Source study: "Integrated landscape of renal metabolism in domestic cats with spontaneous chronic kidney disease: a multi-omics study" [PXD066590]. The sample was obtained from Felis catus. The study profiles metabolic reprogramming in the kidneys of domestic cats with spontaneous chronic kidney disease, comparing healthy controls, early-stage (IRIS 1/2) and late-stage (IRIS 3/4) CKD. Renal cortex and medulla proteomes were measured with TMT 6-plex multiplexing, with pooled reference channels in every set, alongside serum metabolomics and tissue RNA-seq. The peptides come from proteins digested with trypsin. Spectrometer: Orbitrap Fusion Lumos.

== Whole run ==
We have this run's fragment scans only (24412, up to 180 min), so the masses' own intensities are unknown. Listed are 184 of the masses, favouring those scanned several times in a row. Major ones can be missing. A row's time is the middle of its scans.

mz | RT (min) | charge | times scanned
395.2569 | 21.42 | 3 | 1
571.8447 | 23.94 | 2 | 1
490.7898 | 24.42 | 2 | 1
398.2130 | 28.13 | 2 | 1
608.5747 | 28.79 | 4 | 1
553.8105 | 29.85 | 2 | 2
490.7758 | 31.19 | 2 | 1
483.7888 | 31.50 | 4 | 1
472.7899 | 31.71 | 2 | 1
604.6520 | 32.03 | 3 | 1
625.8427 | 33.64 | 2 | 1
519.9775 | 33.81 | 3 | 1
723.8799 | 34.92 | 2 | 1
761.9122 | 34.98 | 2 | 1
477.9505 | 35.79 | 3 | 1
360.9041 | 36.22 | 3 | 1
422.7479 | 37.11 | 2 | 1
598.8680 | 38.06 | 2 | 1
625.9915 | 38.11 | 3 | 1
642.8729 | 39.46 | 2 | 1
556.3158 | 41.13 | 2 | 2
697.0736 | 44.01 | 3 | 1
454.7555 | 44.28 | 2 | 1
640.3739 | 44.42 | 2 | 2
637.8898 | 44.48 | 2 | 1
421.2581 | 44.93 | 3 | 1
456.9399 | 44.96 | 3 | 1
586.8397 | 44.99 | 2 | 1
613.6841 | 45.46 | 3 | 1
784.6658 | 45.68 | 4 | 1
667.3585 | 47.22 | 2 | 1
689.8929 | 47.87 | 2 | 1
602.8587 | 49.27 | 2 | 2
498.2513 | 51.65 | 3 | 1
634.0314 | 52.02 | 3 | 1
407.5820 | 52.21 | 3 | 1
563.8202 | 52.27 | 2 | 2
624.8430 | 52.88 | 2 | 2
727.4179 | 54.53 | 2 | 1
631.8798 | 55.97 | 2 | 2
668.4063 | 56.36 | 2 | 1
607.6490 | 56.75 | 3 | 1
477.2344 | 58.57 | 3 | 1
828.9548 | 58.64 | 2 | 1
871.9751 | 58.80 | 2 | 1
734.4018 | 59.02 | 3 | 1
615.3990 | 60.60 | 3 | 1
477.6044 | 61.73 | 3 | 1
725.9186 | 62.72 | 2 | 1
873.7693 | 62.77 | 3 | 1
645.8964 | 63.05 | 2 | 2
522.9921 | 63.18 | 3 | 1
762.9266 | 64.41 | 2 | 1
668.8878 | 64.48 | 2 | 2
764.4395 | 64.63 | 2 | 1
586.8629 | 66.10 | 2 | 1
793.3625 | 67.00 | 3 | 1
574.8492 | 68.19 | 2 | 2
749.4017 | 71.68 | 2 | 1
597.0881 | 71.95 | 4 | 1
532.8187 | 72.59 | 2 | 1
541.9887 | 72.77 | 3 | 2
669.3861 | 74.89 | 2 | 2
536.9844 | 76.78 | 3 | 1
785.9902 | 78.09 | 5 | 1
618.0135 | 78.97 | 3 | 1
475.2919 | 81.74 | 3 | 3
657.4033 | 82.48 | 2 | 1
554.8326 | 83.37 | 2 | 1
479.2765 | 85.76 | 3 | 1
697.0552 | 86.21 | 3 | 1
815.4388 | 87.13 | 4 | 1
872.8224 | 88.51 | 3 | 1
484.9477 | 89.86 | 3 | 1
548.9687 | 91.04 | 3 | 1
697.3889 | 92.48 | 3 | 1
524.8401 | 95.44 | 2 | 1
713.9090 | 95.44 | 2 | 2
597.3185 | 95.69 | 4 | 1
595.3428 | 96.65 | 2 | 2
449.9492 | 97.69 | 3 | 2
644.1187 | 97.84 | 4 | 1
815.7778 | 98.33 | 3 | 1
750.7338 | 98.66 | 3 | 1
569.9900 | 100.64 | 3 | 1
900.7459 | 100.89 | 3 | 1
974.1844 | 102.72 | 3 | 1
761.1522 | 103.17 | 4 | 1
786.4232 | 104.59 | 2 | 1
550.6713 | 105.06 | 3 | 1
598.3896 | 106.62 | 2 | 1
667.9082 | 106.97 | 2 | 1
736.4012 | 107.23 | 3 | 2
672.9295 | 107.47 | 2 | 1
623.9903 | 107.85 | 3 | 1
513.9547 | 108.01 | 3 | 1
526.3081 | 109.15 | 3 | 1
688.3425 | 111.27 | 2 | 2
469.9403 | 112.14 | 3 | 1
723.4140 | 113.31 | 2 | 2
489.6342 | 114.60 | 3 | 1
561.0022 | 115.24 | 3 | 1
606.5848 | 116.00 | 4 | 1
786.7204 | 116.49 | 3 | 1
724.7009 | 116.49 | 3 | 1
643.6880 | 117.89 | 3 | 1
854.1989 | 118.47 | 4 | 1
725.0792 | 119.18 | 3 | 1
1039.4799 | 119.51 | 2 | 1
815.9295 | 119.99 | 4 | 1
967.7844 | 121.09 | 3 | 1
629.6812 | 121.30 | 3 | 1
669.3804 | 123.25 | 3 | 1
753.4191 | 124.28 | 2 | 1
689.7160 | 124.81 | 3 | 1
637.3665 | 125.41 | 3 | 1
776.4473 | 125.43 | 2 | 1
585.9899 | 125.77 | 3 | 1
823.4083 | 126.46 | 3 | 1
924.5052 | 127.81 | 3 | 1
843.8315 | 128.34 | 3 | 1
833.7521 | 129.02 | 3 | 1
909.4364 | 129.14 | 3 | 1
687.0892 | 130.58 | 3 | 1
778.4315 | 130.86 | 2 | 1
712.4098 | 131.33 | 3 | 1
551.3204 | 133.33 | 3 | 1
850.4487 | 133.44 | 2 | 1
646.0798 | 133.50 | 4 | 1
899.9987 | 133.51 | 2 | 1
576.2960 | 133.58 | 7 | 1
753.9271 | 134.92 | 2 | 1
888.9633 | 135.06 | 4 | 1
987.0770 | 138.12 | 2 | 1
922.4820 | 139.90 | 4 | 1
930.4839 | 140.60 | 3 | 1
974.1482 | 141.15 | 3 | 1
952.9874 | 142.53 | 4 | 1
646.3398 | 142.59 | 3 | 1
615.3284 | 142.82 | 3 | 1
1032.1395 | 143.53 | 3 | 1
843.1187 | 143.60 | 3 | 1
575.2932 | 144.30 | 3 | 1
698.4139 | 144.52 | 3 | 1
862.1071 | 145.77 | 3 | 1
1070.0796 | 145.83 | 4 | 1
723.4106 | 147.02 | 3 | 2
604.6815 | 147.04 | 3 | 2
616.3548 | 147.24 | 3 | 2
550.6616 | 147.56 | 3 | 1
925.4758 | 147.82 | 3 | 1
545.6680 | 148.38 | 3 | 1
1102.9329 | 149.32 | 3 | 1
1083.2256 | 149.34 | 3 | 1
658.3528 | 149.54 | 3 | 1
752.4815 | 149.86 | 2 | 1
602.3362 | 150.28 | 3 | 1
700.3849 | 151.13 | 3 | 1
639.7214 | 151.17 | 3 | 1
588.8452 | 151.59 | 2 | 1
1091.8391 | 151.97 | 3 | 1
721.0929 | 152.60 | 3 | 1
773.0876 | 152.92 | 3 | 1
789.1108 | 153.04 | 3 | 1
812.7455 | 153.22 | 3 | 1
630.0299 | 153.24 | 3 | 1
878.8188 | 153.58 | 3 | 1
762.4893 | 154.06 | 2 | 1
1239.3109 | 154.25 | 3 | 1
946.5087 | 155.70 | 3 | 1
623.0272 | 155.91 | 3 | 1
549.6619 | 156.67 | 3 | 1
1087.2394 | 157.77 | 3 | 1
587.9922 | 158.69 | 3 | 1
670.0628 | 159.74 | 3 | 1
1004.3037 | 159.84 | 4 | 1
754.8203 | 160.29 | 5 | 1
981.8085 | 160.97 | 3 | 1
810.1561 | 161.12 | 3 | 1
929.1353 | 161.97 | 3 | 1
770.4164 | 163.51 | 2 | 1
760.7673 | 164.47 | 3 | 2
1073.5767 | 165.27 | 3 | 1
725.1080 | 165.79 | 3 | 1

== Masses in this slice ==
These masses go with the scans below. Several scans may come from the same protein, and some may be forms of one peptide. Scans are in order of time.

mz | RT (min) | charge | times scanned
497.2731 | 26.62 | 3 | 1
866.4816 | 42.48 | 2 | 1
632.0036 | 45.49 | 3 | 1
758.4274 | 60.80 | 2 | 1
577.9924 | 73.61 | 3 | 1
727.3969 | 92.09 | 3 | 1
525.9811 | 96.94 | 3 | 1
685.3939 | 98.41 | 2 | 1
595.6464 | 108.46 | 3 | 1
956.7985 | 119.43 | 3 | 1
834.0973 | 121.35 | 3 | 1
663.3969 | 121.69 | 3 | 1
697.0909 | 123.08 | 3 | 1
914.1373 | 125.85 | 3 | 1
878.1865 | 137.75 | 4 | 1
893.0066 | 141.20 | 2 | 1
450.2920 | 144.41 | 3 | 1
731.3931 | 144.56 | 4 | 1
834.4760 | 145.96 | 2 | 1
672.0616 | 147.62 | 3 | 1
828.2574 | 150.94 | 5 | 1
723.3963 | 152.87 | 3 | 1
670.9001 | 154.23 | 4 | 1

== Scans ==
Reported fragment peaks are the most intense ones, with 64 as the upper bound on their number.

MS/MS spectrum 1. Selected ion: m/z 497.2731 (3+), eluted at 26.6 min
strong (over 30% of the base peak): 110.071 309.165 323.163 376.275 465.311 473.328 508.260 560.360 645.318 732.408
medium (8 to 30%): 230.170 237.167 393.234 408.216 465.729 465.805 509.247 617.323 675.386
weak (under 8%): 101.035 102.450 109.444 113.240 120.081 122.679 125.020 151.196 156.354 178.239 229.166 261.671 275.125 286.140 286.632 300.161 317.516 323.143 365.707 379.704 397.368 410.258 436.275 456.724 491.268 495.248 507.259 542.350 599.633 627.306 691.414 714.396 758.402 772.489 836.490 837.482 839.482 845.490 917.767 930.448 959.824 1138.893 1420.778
Fragment assignments: 110.071 is Imm-H; 230.170 is whole tag; 237.167 is y2^2; 286.140 is int LGD; 323.163 is b3^2; 376.275 is y1; 379.704 is b4^2; 393.234 is b1; 408.216 is b5^2; 456.724 is b6-H2O^2; 465.729 is b6^2; 473.328 is y2; 491.268 is precursor-H2O^3; 508.260 is b2; 509.247 is b7^2; 542.350 is y3-H2O; 560.360 is y3; 617.323 is a3; 627.306 is b3-H2O; 645.318 is b3; 675.386 is y4; 714.396 is y5-H2O; 732.408 is y5; 758.402 is b4; 845.490 is y6; 930.448 is b6
Suggested sequence: (tmt)-YDHLGDSPK(tmt) (99%)
Protein: NADH-ubiquinone oxidoreductase 75 kDa subunit, mitochondrial (NDUFS1, A0ABI7ZB33)

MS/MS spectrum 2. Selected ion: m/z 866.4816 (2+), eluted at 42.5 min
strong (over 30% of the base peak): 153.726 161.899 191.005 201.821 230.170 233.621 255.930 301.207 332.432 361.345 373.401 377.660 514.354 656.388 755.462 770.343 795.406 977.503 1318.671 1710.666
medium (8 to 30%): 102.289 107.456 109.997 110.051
Fragment assignments: 230.170 is whole tag; 301.207 is b1; 656.388 is b5; 755.462 is b6; 977.503 is y9; 1318.671 is y13
Suggested sequence: (tmt)-ALGANVASTTNQSLR (90%)
Protein: RAN binding protein 2 (RANBP2, A0ABI7W1R7)

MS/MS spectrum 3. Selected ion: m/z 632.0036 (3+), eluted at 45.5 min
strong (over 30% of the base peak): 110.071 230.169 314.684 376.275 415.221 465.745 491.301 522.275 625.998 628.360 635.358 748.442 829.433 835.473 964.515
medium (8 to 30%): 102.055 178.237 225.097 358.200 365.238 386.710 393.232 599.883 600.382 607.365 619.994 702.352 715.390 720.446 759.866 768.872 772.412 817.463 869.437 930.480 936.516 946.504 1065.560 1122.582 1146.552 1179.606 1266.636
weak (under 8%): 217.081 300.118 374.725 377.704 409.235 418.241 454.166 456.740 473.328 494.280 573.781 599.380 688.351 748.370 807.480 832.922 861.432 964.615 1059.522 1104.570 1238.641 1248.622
Fragment assignments: 102.055 is Imm-E; 110.071 is Imm-H; 217.081 is int SE; 225.097 is int SH; 230.169 is whole tag; 314.684 is y3^2; 358.200 is y4^2; 365.238 is a1; 376.275 is y1; 377.704 is y5-H2O^2; 386.710 is y5^2; 393.232 is b1; 415.221 is y6^2; 456.740 is y7-H2O^2; 465.745 is y7^2; 491.301 is y2; 494.280 is a2; 522.275 is b2; 573.781 is y9^2; 607.365 is a3; 625.998 is precursor-H2O^3; 628.360 is y3; 635.358 is b3; 702.352 is b11^2; 715.390 is y4; 720.446 is a4; 748.442 is b4; 759.866 is b12^2; 772.412 is y5; 807.480 is a5; 817.463 is b5-H2O; 829.433 is y6; 835.473 is b5; 930.480 is y7; 936.516 is a6; 946.504 is b6-H2O; 964.515 is b6; 1059.522 is y8; 1065.560 is b7; 1104.570 is b8-H2O; 1122.582 is b8; 1146.552 is y9; 1179.606 is b9; 1238.641 is a10; 1248.622 is b10-H2O; 1266.636 is b10
Suggested sequence: (tmt)-YELISETGGSHDK(tmt) (99%)
Protein: Interleukin enhancer binding factor 3 (ILF3, A0ABI7Y6I6)

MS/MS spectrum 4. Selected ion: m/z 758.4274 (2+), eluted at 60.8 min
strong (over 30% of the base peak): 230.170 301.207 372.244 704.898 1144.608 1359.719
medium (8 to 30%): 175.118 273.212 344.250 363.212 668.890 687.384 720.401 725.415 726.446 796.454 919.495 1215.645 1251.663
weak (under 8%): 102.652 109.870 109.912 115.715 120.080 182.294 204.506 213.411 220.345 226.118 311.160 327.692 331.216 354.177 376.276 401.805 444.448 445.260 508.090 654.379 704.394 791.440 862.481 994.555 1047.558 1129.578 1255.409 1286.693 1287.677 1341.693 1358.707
Fragment assignments: 120.080 is Imm-F; 175.118 is y1; 226.118 is int PQ; 230.170 is whole tag; 273.212 is a1; 301.207 is b1; 344.250 is a2; 354.177 is int APQG; 372.244 is b2; 654.379 is b5; 720.401 is y6; 725.415 is b6; 791.440 is y7; 796.454 is b7; 862.481 is y8; 919.495 is y9; 994.555 is b9; 1047.558 is y10; 1144.608 is y11; 1215.645 is y12
Suggested sequence: (tmt)-AAPQGAAPTIFSR (99%)
Protein: HIT domain-containing protein (SPAG8, A0ABI7X428)

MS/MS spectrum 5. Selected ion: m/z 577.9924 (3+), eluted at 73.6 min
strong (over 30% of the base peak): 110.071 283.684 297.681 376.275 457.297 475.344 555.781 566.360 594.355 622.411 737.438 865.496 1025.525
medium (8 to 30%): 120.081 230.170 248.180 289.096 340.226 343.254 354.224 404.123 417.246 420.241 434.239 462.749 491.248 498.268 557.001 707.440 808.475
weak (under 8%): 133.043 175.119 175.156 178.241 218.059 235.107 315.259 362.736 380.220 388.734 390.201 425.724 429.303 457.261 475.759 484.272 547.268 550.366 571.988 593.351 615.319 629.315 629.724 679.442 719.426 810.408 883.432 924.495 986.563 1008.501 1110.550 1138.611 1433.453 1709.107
Fragment assignments: 110.071 is Imm-H; 120.081 is Imm-F; 133.043 is Imm-C(cam); 218.059 is int C(cam)G; 230.170 is whole tag; 289.096 is int C(cam)GA; 297.681 is b3^2; 315.259 is a1; 343.254 is b1; 354.224 is b4^2; 376.275 is y1; 404.123 is int C(cam)GAD; 425.724 is b5-NH3^2; 429.303 is a2; 434.239 is b5^2; 457.297 is b2; 462.749 is b6^2; 475.344 is y2; 498.268 is b7^2; 547.268 is b8-NH3^2; 555.781 is b8^2; 566.360 is a3; 571.988 is precursor-H2O^3; 594.355 is b3; 622.411 is y3; 629.315 is b9^2; 679.442 is a4; 707.440 is b4; 719.426 is y4-H2O; 737.438 is y4; 808.475 is y5; 865.496 is y6; 924.495 is b6; 1008.501 is y7-NH3; 1025.525 is y7; 1110.550 is b8; 1138.611 is y8
Suggested sequence: (tmt)-LNHLC(cam)GADFVK(tmt) (99%)
Protein: Phosphoacetylglucosamine mutase (PGM3, A0ABI7XB34)

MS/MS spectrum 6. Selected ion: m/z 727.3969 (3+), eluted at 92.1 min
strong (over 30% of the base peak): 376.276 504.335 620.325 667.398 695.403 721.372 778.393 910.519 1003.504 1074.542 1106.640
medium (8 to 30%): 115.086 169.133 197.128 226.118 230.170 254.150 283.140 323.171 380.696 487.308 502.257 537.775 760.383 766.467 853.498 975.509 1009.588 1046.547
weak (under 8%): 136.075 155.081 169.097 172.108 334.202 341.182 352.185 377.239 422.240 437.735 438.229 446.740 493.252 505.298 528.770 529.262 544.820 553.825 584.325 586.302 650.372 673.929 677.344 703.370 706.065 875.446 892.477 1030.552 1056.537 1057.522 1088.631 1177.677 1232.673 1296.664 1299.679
Fragment assignments: 136.075 is Imm-Y; 155.081 is int GP; 169.097 is int AP; 169.133 is int PV-CO; 197.128 is int PV; 226.118 is int PQ; 230.170 is whole tag; 254.150 is int PVG; 283.140 is int GPQ; 334.202 is y3^2; 341.182 is int PVGS; 376.276 is y1; 377.239 is b1; 487.308 is y2-NH3; 504.335 is y2; 505.298 is b2; 544.820 is y8-H2O^2; 553.825 is y8^2; 620.325 is b3; 650.372 is y3-NH3; 667.398 is y3; 721.372 is b4; 760.383 is b5-H2O; 766.467 is y4; 778.393 is b5; 853.498 is y5; 875.446 is b6; 910.519 is y6; 975.509 is a7; 1003.504 is b7; 1009.588 is y7; 1046.547 is a8; 1056.537 is b8-H2O; 1057.522 is b8-NH3; 1074.542 is b8; 1088.631 is y8-H2O; 1106.640 is y8; 1177.677 is y9
Suggested sequence: (tmt)-FQDTGPQAPVGSVYQK(tmt) (99%)
Protein: Drebrin like (A0ABI7X5Z9)

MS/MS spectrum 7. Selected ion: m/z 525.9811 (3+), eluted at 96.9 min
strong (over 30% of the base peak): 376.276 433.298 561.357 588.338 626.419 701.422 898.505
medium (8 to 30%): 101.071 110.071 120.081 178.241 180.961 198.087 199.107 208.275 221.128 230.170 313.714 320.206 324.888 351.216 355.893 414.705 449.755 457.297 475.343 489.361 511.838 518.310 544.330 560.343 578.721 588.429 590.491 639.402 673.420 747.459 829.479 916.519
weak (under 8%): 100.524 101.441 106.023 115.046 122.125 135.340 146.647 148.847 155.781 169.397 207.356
Fragment assignments: 101.071 is Imm-Q; 230.170 is whole tag; 376.276 is y1; 433.298 is y2; 457.297 is b3; 544.330 is y3-NH3; 560.343 is a4; 561.357 is y3; 588.338 is b4; 701.422 is b5; 747.459 is y5; 829.479 is b6; 898.505 is b7-H2O; 916.519 is b7
Suggested sequence: (tmt)-VAGMLQSVQGK(tmt) (99%)
Protein: NADH-ubiquinone oxidoreductase 75 kDa subunit, mitochondrial (NDUFS1, A0ABI7ZB33)

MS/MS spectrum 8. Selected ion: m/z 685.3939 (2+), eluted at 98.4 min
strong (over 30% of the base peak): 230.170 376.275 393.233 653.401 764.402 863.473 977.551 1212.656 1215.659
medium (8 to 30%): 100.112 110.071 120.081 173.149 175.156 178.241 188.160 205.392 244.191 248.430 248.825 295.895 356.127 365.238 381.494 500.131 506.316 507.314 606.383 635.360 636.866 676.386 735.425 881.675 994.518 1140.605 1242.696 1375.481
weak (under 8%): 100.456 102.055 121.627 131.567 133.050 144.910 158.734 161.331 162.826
Fragment assignments: 102.055 is Imm-E; 230.170 is whole tag; 365.238 is a1; 376.275 is y1; 393.233 is b1; 506.316 is b2; 507.314 is y2; 606.383 is y3; 635.360 is b3; 676.386 is precursor-H2O^2; 735.425 is y4; 764.402 is b4; 863.473 is b5; 977.551 is y6; 994.518 is b6
Suggested sequence: (tmt)-YLEEVMK(tmt) (99%)
Protein: Phosphoacetylglucosamine mutase (PGM3, A0ABI7XB34)

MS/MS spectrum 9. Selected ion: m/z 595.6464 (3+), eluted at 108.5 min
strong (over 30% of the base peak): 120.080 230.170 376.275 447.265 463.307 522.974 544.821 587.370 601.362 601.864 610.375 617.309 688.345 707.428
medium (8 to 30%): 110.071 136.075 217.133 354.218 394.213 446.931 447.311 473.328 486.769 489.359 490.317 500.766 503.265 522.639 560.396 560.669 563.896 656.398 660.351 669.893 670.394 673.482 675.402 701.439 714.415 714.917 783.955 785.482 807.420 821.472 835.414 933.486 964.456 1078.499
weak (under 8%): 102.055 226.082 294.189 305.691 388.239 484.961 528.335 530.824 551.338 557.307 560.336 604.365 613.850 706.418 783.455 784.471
Fragment assignments: 102.055 is Imm-E; 120.080 is Imm-F; 230.170 is whole tag; 305.691 is y3^2; 354.218 is y4^2; 376.275 is y1; 388.239 is b2; 463.307 is y2; 503.265 is b3; 610.375 is y3; 617.309 is b4; 660.351 is a5; 688.345 is b5; 707.428 is y4; 807.420 is a6; 821.472 is y5; 835.414 is b6; 933.486 is y6-NH3; 964.456 is b7; 1078.499 is b8
Suggested sequence: (tmt)-SADNAFENPFSK(tmt) (99%)
Protein: PID domain-containing protein (DAB2, A0ABI8A4X8)

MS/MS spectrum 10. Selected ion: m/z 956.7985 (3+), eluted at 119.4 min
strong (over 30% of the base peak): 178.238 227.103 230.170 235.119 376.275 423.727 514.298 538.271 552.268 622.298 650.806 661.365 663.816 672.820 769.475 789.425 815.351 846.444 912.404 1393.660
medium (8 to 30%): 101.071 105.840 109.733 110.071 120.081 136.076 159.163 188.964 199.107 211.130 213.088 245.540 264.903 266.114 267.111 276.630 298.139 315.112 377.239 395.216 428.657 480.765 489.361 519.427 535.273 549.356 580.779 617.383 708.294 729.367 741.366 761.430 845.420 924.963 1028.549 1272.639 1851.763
Fragment assignments: 101.071 is Imm-Q; 110.071 is Imm-H; 120.081 is Imm-F; 199.107 is int PE-CO; 227.103 is int PE; 230.170 is whole tag; 235.119 is int PH; 267.111 is int HE; 298.139 is int PEA; 315.112 is int GPC(cam); 377.239 is b1; 395.216 is b4^2; 423.727 is b5^2; 514.298 is b2; 552.268 is b7^2; 580.779 is b8^2; 622.298 is b9-H2O^2; 661.365 is b3; 672.820 is b10-H2O^2; 708.294 is int PHETEN; 729.367 is b11-H2O^2; 761.430 is a4; 789.425 is b4; 815.351 is y7; 846.444 is b5; 912.404 is y8; 1393.660 is y13
Suggested sequence: (tmt)-FHFQGPC(cam)GTTLPEALAPHETENVS (90%)
Protein: NAD-dependent protein deacylase sirtuin-5, mitochondrial (SIRT5, A0ABI7Y312)

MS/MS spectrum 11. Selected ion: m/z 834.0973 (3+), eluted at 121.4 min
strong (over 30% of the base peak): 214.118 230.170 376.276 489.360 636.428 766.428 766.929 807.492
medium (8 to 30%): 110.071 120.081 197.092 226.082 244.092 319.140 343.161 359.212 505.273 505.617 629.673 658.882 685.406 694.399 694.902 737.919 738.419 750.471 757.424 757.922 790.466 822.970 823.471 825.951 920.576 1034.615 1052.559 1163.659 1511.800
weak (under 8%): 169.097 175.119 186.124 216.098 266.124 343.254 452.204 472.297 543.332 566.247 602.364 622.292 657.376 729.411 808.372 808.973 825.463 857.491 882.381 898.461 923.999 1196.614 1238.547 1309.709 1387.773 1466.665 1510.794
Fragment assignments: 110.071 is Imm-H; 120.081 is Imm-F; 186.124 is a2; 197.092 is b2-NH3; 214.118 is b2; 216.098 is int NE-CO; 226.082 is int NE-H2O; 230.170 is whole tag; 244.092 is int NE; 266.124 is int HQ; 319.140 is int GNF; 343.161 is b3; 376.276 is y1; 452.204 is int WHQ; 489.360 is y2; 566.247 is int QNWH; 636.428 is y3; 694.399 is y10-NH3^2; 694.902 is y10-NH3^2 13C; 750.471 is y4; 790.466 is y5-NH3; 807.492 is y5; 920.576 is y6; 1034.615 is y7; 1163.659 is y8; 1387.773 is y10-NH3; 1466.665 is b12
Suggested sequence: VNESTQNWHQLENIGNFIK(tmt) (99%)
Protein: Calponin (CNN1, A0ABI7ZVX9)

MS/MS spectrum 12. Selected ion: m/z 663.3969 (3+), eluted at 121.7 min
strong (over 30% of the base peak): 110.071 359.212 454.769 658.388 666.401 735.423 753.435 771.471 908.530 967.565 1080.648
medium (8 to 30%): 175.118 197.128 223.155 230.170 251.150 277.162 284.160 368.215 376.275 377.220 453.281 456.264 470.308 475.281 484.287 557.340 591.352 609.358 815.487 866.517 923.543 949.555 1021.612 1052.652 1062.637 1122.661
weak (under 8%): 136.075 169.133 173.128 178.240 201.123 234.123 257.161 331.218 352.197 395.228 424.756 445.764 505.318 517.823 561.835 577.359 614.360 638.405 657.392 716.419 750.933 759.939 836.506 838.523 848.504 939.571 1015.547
Fragment assignments: 110.071 is Imm-H; 169.133 is int PV-CO; 173.128 is int LS-CO; 175.118 is y1; 197.128 is int PV; 201.123 is int LS; 223.155 is int IH-CO; 230.170 is whole tag; 251.150 is int IH; 257.161 is y2-NH3; 284.160 is int SPV; 331.218 is a1; 352.197 is int TIH; 359.212 is b1; 395.228 is int PPLS; 445.764 is y8-H2O^2; 453.281 is y4-NH3; 454.769 is y8^2; 456.264 is b2; 470.308 is y4; 557.340 is y5; 561.835 is y10^2; 609.358 is b9^2; 638.405 is a4; 657.392 is precursor-H2O^3; 658.388 is y6; 666.401 is b4; 716.419 is b11^2; 735.423 is b5-H2O; 750.933 is b12-H2O^2; 753.435 is b5; 759.939 is b12^2; 771.471 is y7; 815.487 is y15^2; 838.523 is a6; 848.504 is b6-H2O; 866.517 is b6; 908.530 is y8; 939.571 is a7; 949.555 is b7-H2O; 967.565 is b7; 1021.612 is y9; 1052.652 is a8; 1062.637 is b8-H2O; 1080.648 is b8; 1122.661 is y10
Suggested sequence: (tmt)-EPPLSLTIHLTSPVVR (99%)
Protein: Interleukin enhancer binding factor 3 (ILF3, A0ABI7Y6I6)

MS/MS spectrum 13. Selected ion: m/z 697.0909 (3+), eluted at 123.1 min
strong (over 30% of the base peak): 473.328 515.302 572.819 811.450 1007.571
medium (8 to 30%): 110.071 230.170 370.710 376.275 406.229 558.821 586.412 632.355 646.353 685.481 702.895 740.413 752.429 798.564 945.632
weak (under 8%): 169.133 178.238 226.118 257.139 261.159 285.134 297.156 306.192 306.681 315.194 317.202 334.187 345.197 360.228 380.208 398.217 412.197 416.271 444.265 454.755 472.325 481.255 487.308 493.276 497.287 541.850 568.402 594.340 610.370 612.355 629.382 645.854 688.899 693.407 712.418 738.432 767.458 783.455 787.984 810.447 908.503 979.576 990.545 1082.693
Fragment assignments: 110.071 is Imm-H; 226.118 is int PQ; 230.170 is whole tag; 257.139 is int HF-CO; 261.159 is int FL; 285.134 is int HF; 297.156 is int APQ; 317.202 is a1; 334.187 is int PVH; 345.197 is b1; 360.228 is int FLV; 376.275 is y1; 398.217 is int HFL; 416.271 is a2; 444.265 is b2; 473.328 is y2; 481.255 is int PVHF; 487.308 is a3; 493.276 is int PQAPV; 497.287 is b3-H2O; 515.302 is b3; 541.850 is y7^2; 568.402 is y3-H2O; 572.819 is b9^2; 586.412 is y3; 594.340 is b4-H2O; 612.355 is b4; 646.353 is b10^2; 685.481 is y4; 693.407 is int PVHFLV; 702.895 is b11^2; 712.418 is a5; 740.413 is b5; 752.429 is b12^2; 783.455 is a6; 787.984 is y12^2; 798.564 is y5; 811.450 is b6; 908.503 is b7; 945.632 is y6; 979.576 is a8; 990.545 is b8-NH3; 1007.571 is b8; 1082.693 is y7
Suggested sequence: (tmt)-DVAPQAPVHFLVIPK(tmt) (99%)
Protein: HIT domain-containing protein (SPAG8, A0ABI7X428)

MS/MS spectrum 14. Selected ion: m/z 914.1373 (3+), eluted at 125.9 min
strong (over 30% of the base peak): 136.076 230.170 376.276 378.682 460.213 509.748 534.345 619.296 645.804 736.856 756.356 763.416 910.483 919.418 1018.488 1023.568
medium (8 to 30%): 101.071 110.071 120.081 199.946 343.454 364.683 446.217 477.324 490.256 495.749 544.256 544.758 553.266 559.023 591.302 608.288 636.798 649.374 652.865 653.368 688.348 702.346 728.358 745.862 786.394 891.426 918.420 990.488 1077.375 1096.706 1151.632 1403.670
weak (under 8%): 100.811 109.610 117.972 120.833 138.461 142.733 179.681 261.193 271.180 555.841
Fragment assignments: 101.071 is Imm-Q; 110.071 is Imm-H; 120.081 is Imm-F; 136.076 is Imm-Y; 230.170 is whole tag; 376.276 is y1; 378.682 is b4^2; 460.213 is b5^2; 477.324 is y2; 490.256 is b2; 509.748 is b6^2; 534.345 is y3; 544.256 is b7-H2O^2; 544.758 is b7-H2O^2 13C; 553.266 is b7^2; 591.302 is a3; 608.288 is b8-H2O^2; 619.296 is b3; 636.798 is b9-H2O^2; 645.804 is b9^2; 649.374 is y4; 702.346 is b10^2; 728.358 is a4; 736.856 is b11-H2O^2; 745.862 is b11^2; 756.356 is b4; 763.416 is y5; 786.394 is b12-H2O^2; 891.426 is a5; 910.483 is y6; 919.418 is b5; 990.488 is a6; 1018.488 is b6; 1023.568 is y7; 1151.632 is y8
Suggested sequence: (tmt)-EMEHYVSQGLSVQLFNDGTK(tmt) (99%)
Protein: Phosphoacetylglucosamine mutase (PGM3, A0ABI7XB34)

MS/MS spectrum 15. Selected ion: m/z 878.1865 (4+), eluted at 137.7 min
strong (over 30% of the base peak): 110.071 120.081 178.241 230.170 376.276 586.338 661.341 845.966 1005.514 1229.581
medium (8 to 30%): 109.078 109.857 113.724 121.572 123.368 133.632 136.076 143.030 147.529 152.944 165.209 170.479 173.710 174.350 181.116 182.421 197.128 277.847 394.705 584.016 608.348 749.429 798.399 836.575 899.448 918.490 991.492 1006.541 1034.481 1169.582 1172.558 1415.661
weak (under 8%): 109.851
Fragment assignments: 110.071 is Imm-H; 120.081 is Imm-F; 197.128 is int PV; 230.170 is whole tag; 586.338 is b4; 661.341 is y5; 798.399 is y6; 899.448 is y7; 918.490 is b7; 991.492 is b17^2; 1005.514 is b8; 1034.481 is y17^2; 1169.582 is b20^2; 1172.558 is y9; 1229.581 is y10; 1415.661 is y11
Suggested sequence: (tmt)-GDLAQGFSPVIQGHTDELWGLC(cam)THPFQNR (90%)
Protein: EMAP like 3 (EML3, A0ABI8AS47)

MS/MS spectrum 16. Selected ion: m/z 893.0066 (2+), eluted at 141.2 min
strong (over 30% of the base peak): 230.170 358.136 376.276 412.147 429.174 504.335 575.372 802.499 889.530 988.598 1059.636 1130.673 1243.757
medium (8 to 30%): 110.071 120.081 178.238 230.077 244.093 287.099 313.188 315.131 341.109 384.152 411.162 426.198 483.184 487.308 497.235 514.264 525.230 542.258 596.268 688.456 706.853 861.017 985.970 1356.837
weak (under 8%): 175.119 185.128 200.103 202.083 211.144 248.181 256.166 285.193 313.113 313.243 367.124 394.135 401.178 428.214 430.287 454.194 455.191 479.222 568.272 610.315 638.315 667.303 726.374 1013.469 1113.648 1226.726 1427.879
Fragment assignments: 185.128 is int AI; 200.103 is int AQ; 202.083 is a2; 230.077 is b2; 230.170 is whole tag; 244.093 is int DGA; 256.166 is int AAI; 287.099 is b3; 313.188 is int IAQ; 315.131 is int DGAA; 341.109 is b4-NH3; 358.136 is b4; 376.276 is y1; 401.178 is a5; 411.162 is b5-H2O; 412.147 is b5-NH3; 429.174 is b5; 487.308 is y2-NH3; 504.335 is y2; 514.264 is a6; 525.230 is b6-NH3; 542.258 is b6; 575.372 is y3; 638.315 is b7-NH3; 688.456 is y4; 726.374 is b8; 802.499 is y5; 889.530 is y6; 988.598 is y7; 1059.636 is y8; 1113.648 is y9-NH3; 1130.673 is y9; 1226.726 is y10-NH3; 1243.757 is y10; 1356.837 is y11; 1427.879 is y12
Suggested sequence: NDGAAILAAVSNIAQK(tmt) (99%)
Protein: NADH-ubiquinone oxidoreductase 75 kDa subunit, mitochondrial (NDUFS1, A0ABI7ZB33)

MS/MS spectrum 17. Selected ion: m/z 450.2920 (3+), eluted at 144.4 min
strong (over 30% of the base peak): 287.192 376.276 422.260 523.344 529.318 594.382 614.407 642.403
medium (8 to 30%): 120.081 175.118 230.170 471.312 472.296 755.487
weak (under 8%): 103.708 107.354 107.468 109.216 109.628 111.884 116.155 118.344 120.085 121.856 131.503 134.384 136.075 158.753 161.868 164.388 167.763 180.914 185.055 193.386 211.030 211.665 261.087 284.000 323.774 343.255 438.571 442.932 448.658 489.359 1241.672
Fragment assignments: 120.081 is Imm-F; 230.170 is whole tag; 343.255 is b1; 376.276 is y1; 472.296 is b2; 523.344 is y2; 529.318 is b3; 594.382 is y3; 614.407 is a4; 642.403 is b4; 755.487 is b5
Suggested sequence: (tmt)-LEGLLAFK(tmt) (99%)
Protein: AU RNA binding methylglutaconyl-CoA hydratase (AUH, A0ABI7WX74)

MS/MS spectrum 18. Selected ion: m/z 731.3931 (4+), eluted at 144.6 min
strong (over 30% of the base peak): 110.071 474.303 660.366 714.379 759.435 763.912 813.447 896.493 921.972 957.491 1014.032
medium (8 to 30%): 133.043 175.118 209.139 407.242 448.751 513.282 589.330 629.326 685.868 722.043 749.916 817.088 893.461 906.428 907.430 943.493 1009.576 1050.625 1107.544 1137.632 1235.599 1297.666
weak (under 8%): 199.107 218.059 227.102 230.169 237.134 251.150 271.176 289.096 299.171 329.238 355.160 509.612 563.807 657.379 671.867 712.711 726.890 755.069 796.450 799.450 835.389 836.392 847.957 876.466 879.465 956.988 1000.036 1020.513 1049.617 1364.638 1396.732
Fragment assignments: 110.071 is Imm-H; 133.043 is Imm-C(cam); 175.118 is y1; 209.139 is int HV-CO; 218.059 is int C(cam)G; 230.169 is whole tag; 237.134 is int HV; 251.150 is int LH; 271.176 is y2-NH3; 289.096 is int C(cam)GA; 329.238 is b1; 407.242 is b5^2; 448.751 is y8^2; 474.303 is y4; 513.282 is b7^2; 563.807 is b8^2; 589.330 is y5; 629.326 is b9^2; 657.379 is b4; 660.366 is y6; 685.868 is b10^2; 714.379 is b11^2; 722.043 is b18^3; 726.890 is precursor-H2O^4; 755.069 is b19^3; 759.435 is y7; 763.912 is b12^2; 796.450 is b5-NH3; 813.447 is b13^2; 817.088 is b21^3; 879.465 is y8-NH3; 893.461 is b14^2; 896.493 is y8; 921.972 is b15^2; 957.491 is b16^2; 1009.576 is y9; 1014.032 is b17^2; 1137.632 is y11; 1297.666 is y12; 1396.732 is y13
Suggested sequence: (tmt)-VQAERPDTMLGVVC(cam)GALHVADVSLR (99%)
Protein: Acetyl-CoA carboxylase 1 (ACACA, A0ABI8ACI9)

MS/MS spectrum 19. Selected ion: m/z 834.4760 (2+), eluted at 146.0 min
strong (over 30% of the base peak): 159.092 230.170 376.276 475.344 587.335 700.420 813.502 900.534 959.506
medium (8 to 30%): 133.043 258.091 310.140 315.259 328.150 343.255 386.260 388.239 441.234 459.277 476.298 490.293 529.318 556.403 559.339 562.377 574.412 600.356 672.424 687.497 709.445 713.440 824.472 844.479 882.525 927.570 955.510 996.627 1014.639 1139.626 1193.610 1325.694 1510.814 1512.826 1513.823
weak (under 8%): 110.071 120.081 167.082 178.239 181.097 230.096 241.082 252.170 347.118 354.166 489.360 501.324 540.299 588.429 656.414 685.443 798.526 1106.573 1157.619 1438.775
Fragment assignments: 120.081 is Imm-F; 230.170 is whole tag; 315.259 is a1; 343.255 is b1; 376.276 is y1; 475.344 is y2; 501.324 is a3; 529.318 is b3; 562.377 is y3; 600.356 is b4; 685.443 is a5; 709.445 is y4; 713.440 is b5; 824.472 is y5; 844.479 is b6; 955.510 is y6; 959.506 is b7; 1106.573 is b8; 1139.626 is y8; 1193.610 is b9; 1325.694 is y10
Suggested sequence: (tmt)-LGEALMDFSVK(tmt) (99%)
Protein: Serpin domain-containing protein (SERPING1, A0ABI7Y7Z6)

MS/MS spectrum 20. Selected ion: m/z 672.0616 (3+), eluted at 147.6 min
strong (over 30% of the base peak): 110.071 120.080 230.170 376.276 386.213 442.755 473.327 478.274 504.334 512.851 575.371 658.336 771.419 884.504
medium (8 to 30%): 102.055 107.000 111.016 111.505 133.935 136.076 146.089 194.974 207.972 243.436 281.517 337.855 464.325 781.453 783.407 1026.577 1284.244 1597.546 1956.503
Against scan 16, this peptide measures about 229.16 Da heavier. Recurring here: scan 16's y1, y2 and y3. Shifted by that mass: that scan's b5 to 658.336, b6 to 771.419.
Fragment assignments: 230.170 is whole tag; 376.276 is y1; 504.334 is y2; 575.371 is y3; 658.336 is b5; 771.419 is b6; 884.504 is b7; 1026.577 is b9
Suggested sequence: (tmt)-NDGAAILAAVSNIAQK(tmt) (90%)
Protein: NADH-ubiquinone oxidoreductase 75 kDa subunit, mitochondrial (NDUFS1, A0ABI7ZB33)

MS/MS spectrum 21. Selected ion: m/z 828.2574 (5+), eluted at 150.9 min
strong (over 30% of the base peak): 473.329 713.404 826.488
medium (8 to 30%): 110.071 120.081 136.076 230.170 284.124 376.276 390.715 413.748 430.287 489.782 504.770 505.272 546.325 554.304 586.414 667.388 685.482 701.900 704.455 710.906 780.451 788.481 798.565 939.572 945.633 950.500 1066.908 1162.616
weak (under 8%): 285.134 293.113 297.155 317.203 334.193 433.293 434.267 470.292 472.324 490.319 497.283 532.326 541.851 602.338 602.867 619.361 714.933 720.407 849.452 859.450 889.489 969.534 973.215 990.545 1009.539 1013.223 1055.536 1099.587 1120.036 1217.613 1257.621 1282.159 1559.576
Relative to scan 13, this peptide measures about 2048.00 Da heavier. Shared peaks include scan 13's y1, y2, y3, y4, y5, y6 and y7^2.
Fragment assignments: 110.071 is Imm-H; 120.081 is Imm-F; 136.076 is Imm-Y; 230.170 is whole tag; 284.124 is int PAD; 285.134 is int HF; 293.113 is int YE; 297.155 is int APQ; 317.203 is b1; 376.276 is y1; 430.287 is b2; 473.329 is y2; 541.851 is y7^2; 586.414 is y3; 685.482 is y4; 713.404 is b5; 798.565 is y5; 826.488 is b6; 939.572 is b7; 945.633 is y6; 969.534 is y23^3; 1066.908 is y25^3; 1282.159 is b20^2
Suggested sequence: (tmt)-SLPADILYEDQQC(cam)LVFRDVAPQAPVHFLVIPK(tmt) (90%)
Protein: HIT domain-containing protein (SPAG8, A0ABI7X428)

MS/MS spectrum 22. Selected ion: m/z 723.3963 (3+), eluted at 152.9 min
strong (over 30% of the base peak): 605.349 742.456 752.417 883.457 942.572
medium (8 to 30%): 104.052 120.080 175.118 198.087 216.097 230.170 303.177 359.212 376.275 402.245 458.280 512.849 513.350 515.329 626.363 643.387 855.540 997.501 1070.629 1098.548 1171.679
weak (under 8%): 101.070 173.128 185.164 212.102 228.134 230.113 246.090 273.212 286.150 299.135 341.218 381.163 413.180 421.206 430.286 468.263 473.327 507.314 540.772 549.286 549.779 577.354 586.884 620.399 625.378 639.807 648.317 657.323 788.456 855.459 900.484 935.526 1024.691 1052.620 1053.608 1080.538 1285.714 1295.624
Fragment assignments: 101.070 is Imm-Q; 104.052 is Imm-M; 120.080 is Imm-F; 175.118 is y1; 198.087 is int NT-H2O; 212.102 is int TQ-H2O; 216.097 is int NT; 228.134 is int VQ; 230.113 is int TQ; 230.170 is whole tag; 246.090 is int MN; 286.150 is y2-NH3; 303.177 is y2; 341.218 is int IVQ; 359.212 is b1; 402.245 is y3; 430.286 is a2; 458.280 is b2; 515.329 is y4; 577.354 is a3; 605.349 is b3; 626.363 is y5-NH3; 643.387 is y5; 742.456 is y6; 752.417 is b4; 855.459 is a5; 855.540 is y7; 883.457 is b5; 942.572 is y8; 997.501 is b6; 1052.620 is y9-H2O; 1053.608 is y9-NH3; 1070.629 is y9; 1080.538 is b7-H2O; 1098.548 is b7; 1171.679 is y10; 1285.714 is y11; 1295.624 is b9-H2O
Suggested sequence: (tmt)-EVFFMNTQSIVQLVQR (99%)
Protein: Acetyl-CoA carboxylase 1 (ACACA, A0ABI8ACI9)

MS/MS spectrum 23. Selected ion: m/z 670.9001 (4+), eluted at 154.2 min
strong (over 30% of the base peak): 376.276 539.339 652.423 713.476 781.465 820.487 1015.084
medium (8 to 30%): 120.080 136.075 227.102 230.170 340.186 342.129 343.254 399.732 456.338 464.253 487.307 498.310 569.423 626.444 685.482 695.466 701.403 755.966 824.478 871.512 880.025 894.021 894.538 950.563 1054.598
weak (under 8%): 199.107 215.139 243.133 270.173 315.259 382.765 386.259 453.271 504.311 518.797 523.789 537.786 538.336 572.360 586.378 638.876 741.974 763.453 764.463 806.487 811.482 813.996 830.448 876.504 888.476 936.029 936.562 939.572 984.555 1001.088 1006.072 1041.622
Fragment assignments: 120.080 is Imm-F; 136.075 is Imm-Y; 199.107 is int PE-CO; 215.139 is int LE-CO; 227.102 is int PE; 230.170 is whole tag; 243.133 is int LE; 270.173 is y2^2; 315.259 is a1; 342.129 is int PED; 343.254 is b1; 376.276 is y1; 456.338 is b2; 487.307 is int K(tmt)E; 539.339 is y2; 569.423 is b3; 572.360 is int DVK(tmt); 586.378 is int VK(tmt)E; 626.444 is b4; 652.423 is y3; 685.482 is a5; 695.466 is b5-H2O; 701.403 is int EDVK(tmt); 713.476 is b5; 755.966 is b10^2; 763.453 is y4-H2O; 764.463 is y8^2; 781.465 is y4; 811.482 is b11-H2O^2; 813.996 is y9^2; 820.487 is b11^2; 871.512 is y10^2; 894.021 is b12^2; 936.029 is y11^2; 939.572 is b7; 950.563 is b13^2; 984.555 is y12^2; 1006.072 is b14-H2O^2; 1015.084 is b14^2; 1041.622 is y6; 1054.598 is b8
Suggested sequence: (tmt)-IILGSPEDVK(tmt)EFLEIYK(tmt) (99%)
Protein: Fructose-1,6-bisphosphatase 1 (FBP1, A0ABI7WF20)

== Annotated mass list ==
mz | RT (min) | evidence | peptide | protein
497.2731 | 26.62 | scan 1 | (tmt)-YDHLGDSPK(tmt) | NDUFS1
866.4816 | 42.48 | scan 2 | (tmt)-ALGANVASTTNQSLR | RANBP2
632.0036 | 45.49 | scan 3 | (tmt)-YELISETGGSHDK(tmt) | ILF3
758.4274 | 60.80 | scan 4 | (tmt)-AAPQGAAPTIFSR | SPAG8
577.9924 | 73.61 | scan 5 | (tmt)-LNHLC(cam)GADFVK(tmt) | PGM3
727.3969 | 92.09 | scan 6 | (tmt)-FQDTGPQAPVGSVYQK(tmt) | Drebrin like (A0ABI7X5Z9)
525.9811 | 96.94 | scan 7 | (tmt)-VAGMLQSVQGK(tmt) | NDUFS1
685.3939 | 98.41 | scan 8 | (tmt)-YLEEVMK(tmt) | PGM3
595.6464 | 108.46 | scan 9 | (tmt)-SADNAFENPFSK(tmt) | DAB2
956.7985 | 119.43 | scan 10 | (tmt)-FHFQGPC(cam)GTTLPEALAPHETENVS | SIRT5
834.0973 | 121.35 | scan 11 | VNESTQNWHQLENIGNFIK(tmt) | CNN1
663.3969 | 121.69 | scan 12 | (tmt)-EPPLSLTIHLTSPVVR | ILF3
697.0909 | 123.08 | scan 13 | (tmt)-DVAPQAPVHFLVIPK(tmt) | SPAG8
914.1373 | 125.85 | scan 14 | (tmt)-EMEHYVSQGLSVQLFNDGTK(tmt) | PGM3
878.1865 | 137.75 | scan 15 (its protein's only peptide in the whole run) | (tmt)-GDLAQGFSPVIQGHTDELWGLC(cam)THPFQNR | EML3 (rests on one peptide)
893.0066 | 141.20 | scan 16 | NDGAAILAAVSNIAQK(tmt) | NDUFS1
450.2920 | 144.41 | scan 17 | (tmt)-LEGLLAFK(tmt) | AUH
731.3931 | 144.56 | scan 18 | (tmt)-VQAERPDTMLGVVC(cam)GALHVADVSLR | ACACA
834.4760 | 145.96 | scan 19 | (tmt)-LGEALMDFSVK(tmt) | SERPING1
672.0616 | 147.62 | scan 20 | (tmt)-NDGAAILAAVSNIAQK(tmt) | NDUFS1
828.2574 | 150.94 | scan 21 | (tmt)-SLPADILYEDQQC(cam)LVFRDVAPQAPVHFLVIPK(tmt) | SPAG8
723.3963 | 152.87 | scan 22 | (tmt)-EVFFMNTQSIVQLVQR | ACACA
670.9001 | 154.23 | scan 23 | (tmt)-IILGSPEDVK(tmt)EFLEIYK(tmt) | FBP1

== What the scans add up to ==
- Scans 1, 7, 16 and 20: 3 peptides of NADH-ubiquinone oxidoreductase 75 kDa subunit, mitochondrial (NDUFS1, A0ABI7ZB33). These scans cover residues 290-300, 406-414 and 448-463 of its 691 residues.
- Scans 3 and 12: 2 peptides of Interleukin enhancer binding factor 3 (ILF3, A0ABI7Y6I6). These scans cover residues 162-177 and 545-557 of its 706 residues.
- Scans 4, 13 and 21: 3 peptides of HIT domain-containing protein (SPAG8, A0ABI7X428). These scans cover residues 58-70 and 75-106 of its 175 residues.
- Scans 5, 8 and 14: 3 peptides of Phosphoacetylglucosamine mutase (PGM3, A0ABI7XB34). These scans cover residues 223-242, 245-255 and 337-343 of its 542 residues.
- Scans 18 and 22: 2 peptides of Acetyl-CoA carboxylase 1 (ACACA, A0ABI8ACI9). These scans cover residues 660-684 and 998-1013 of its 2385 residues.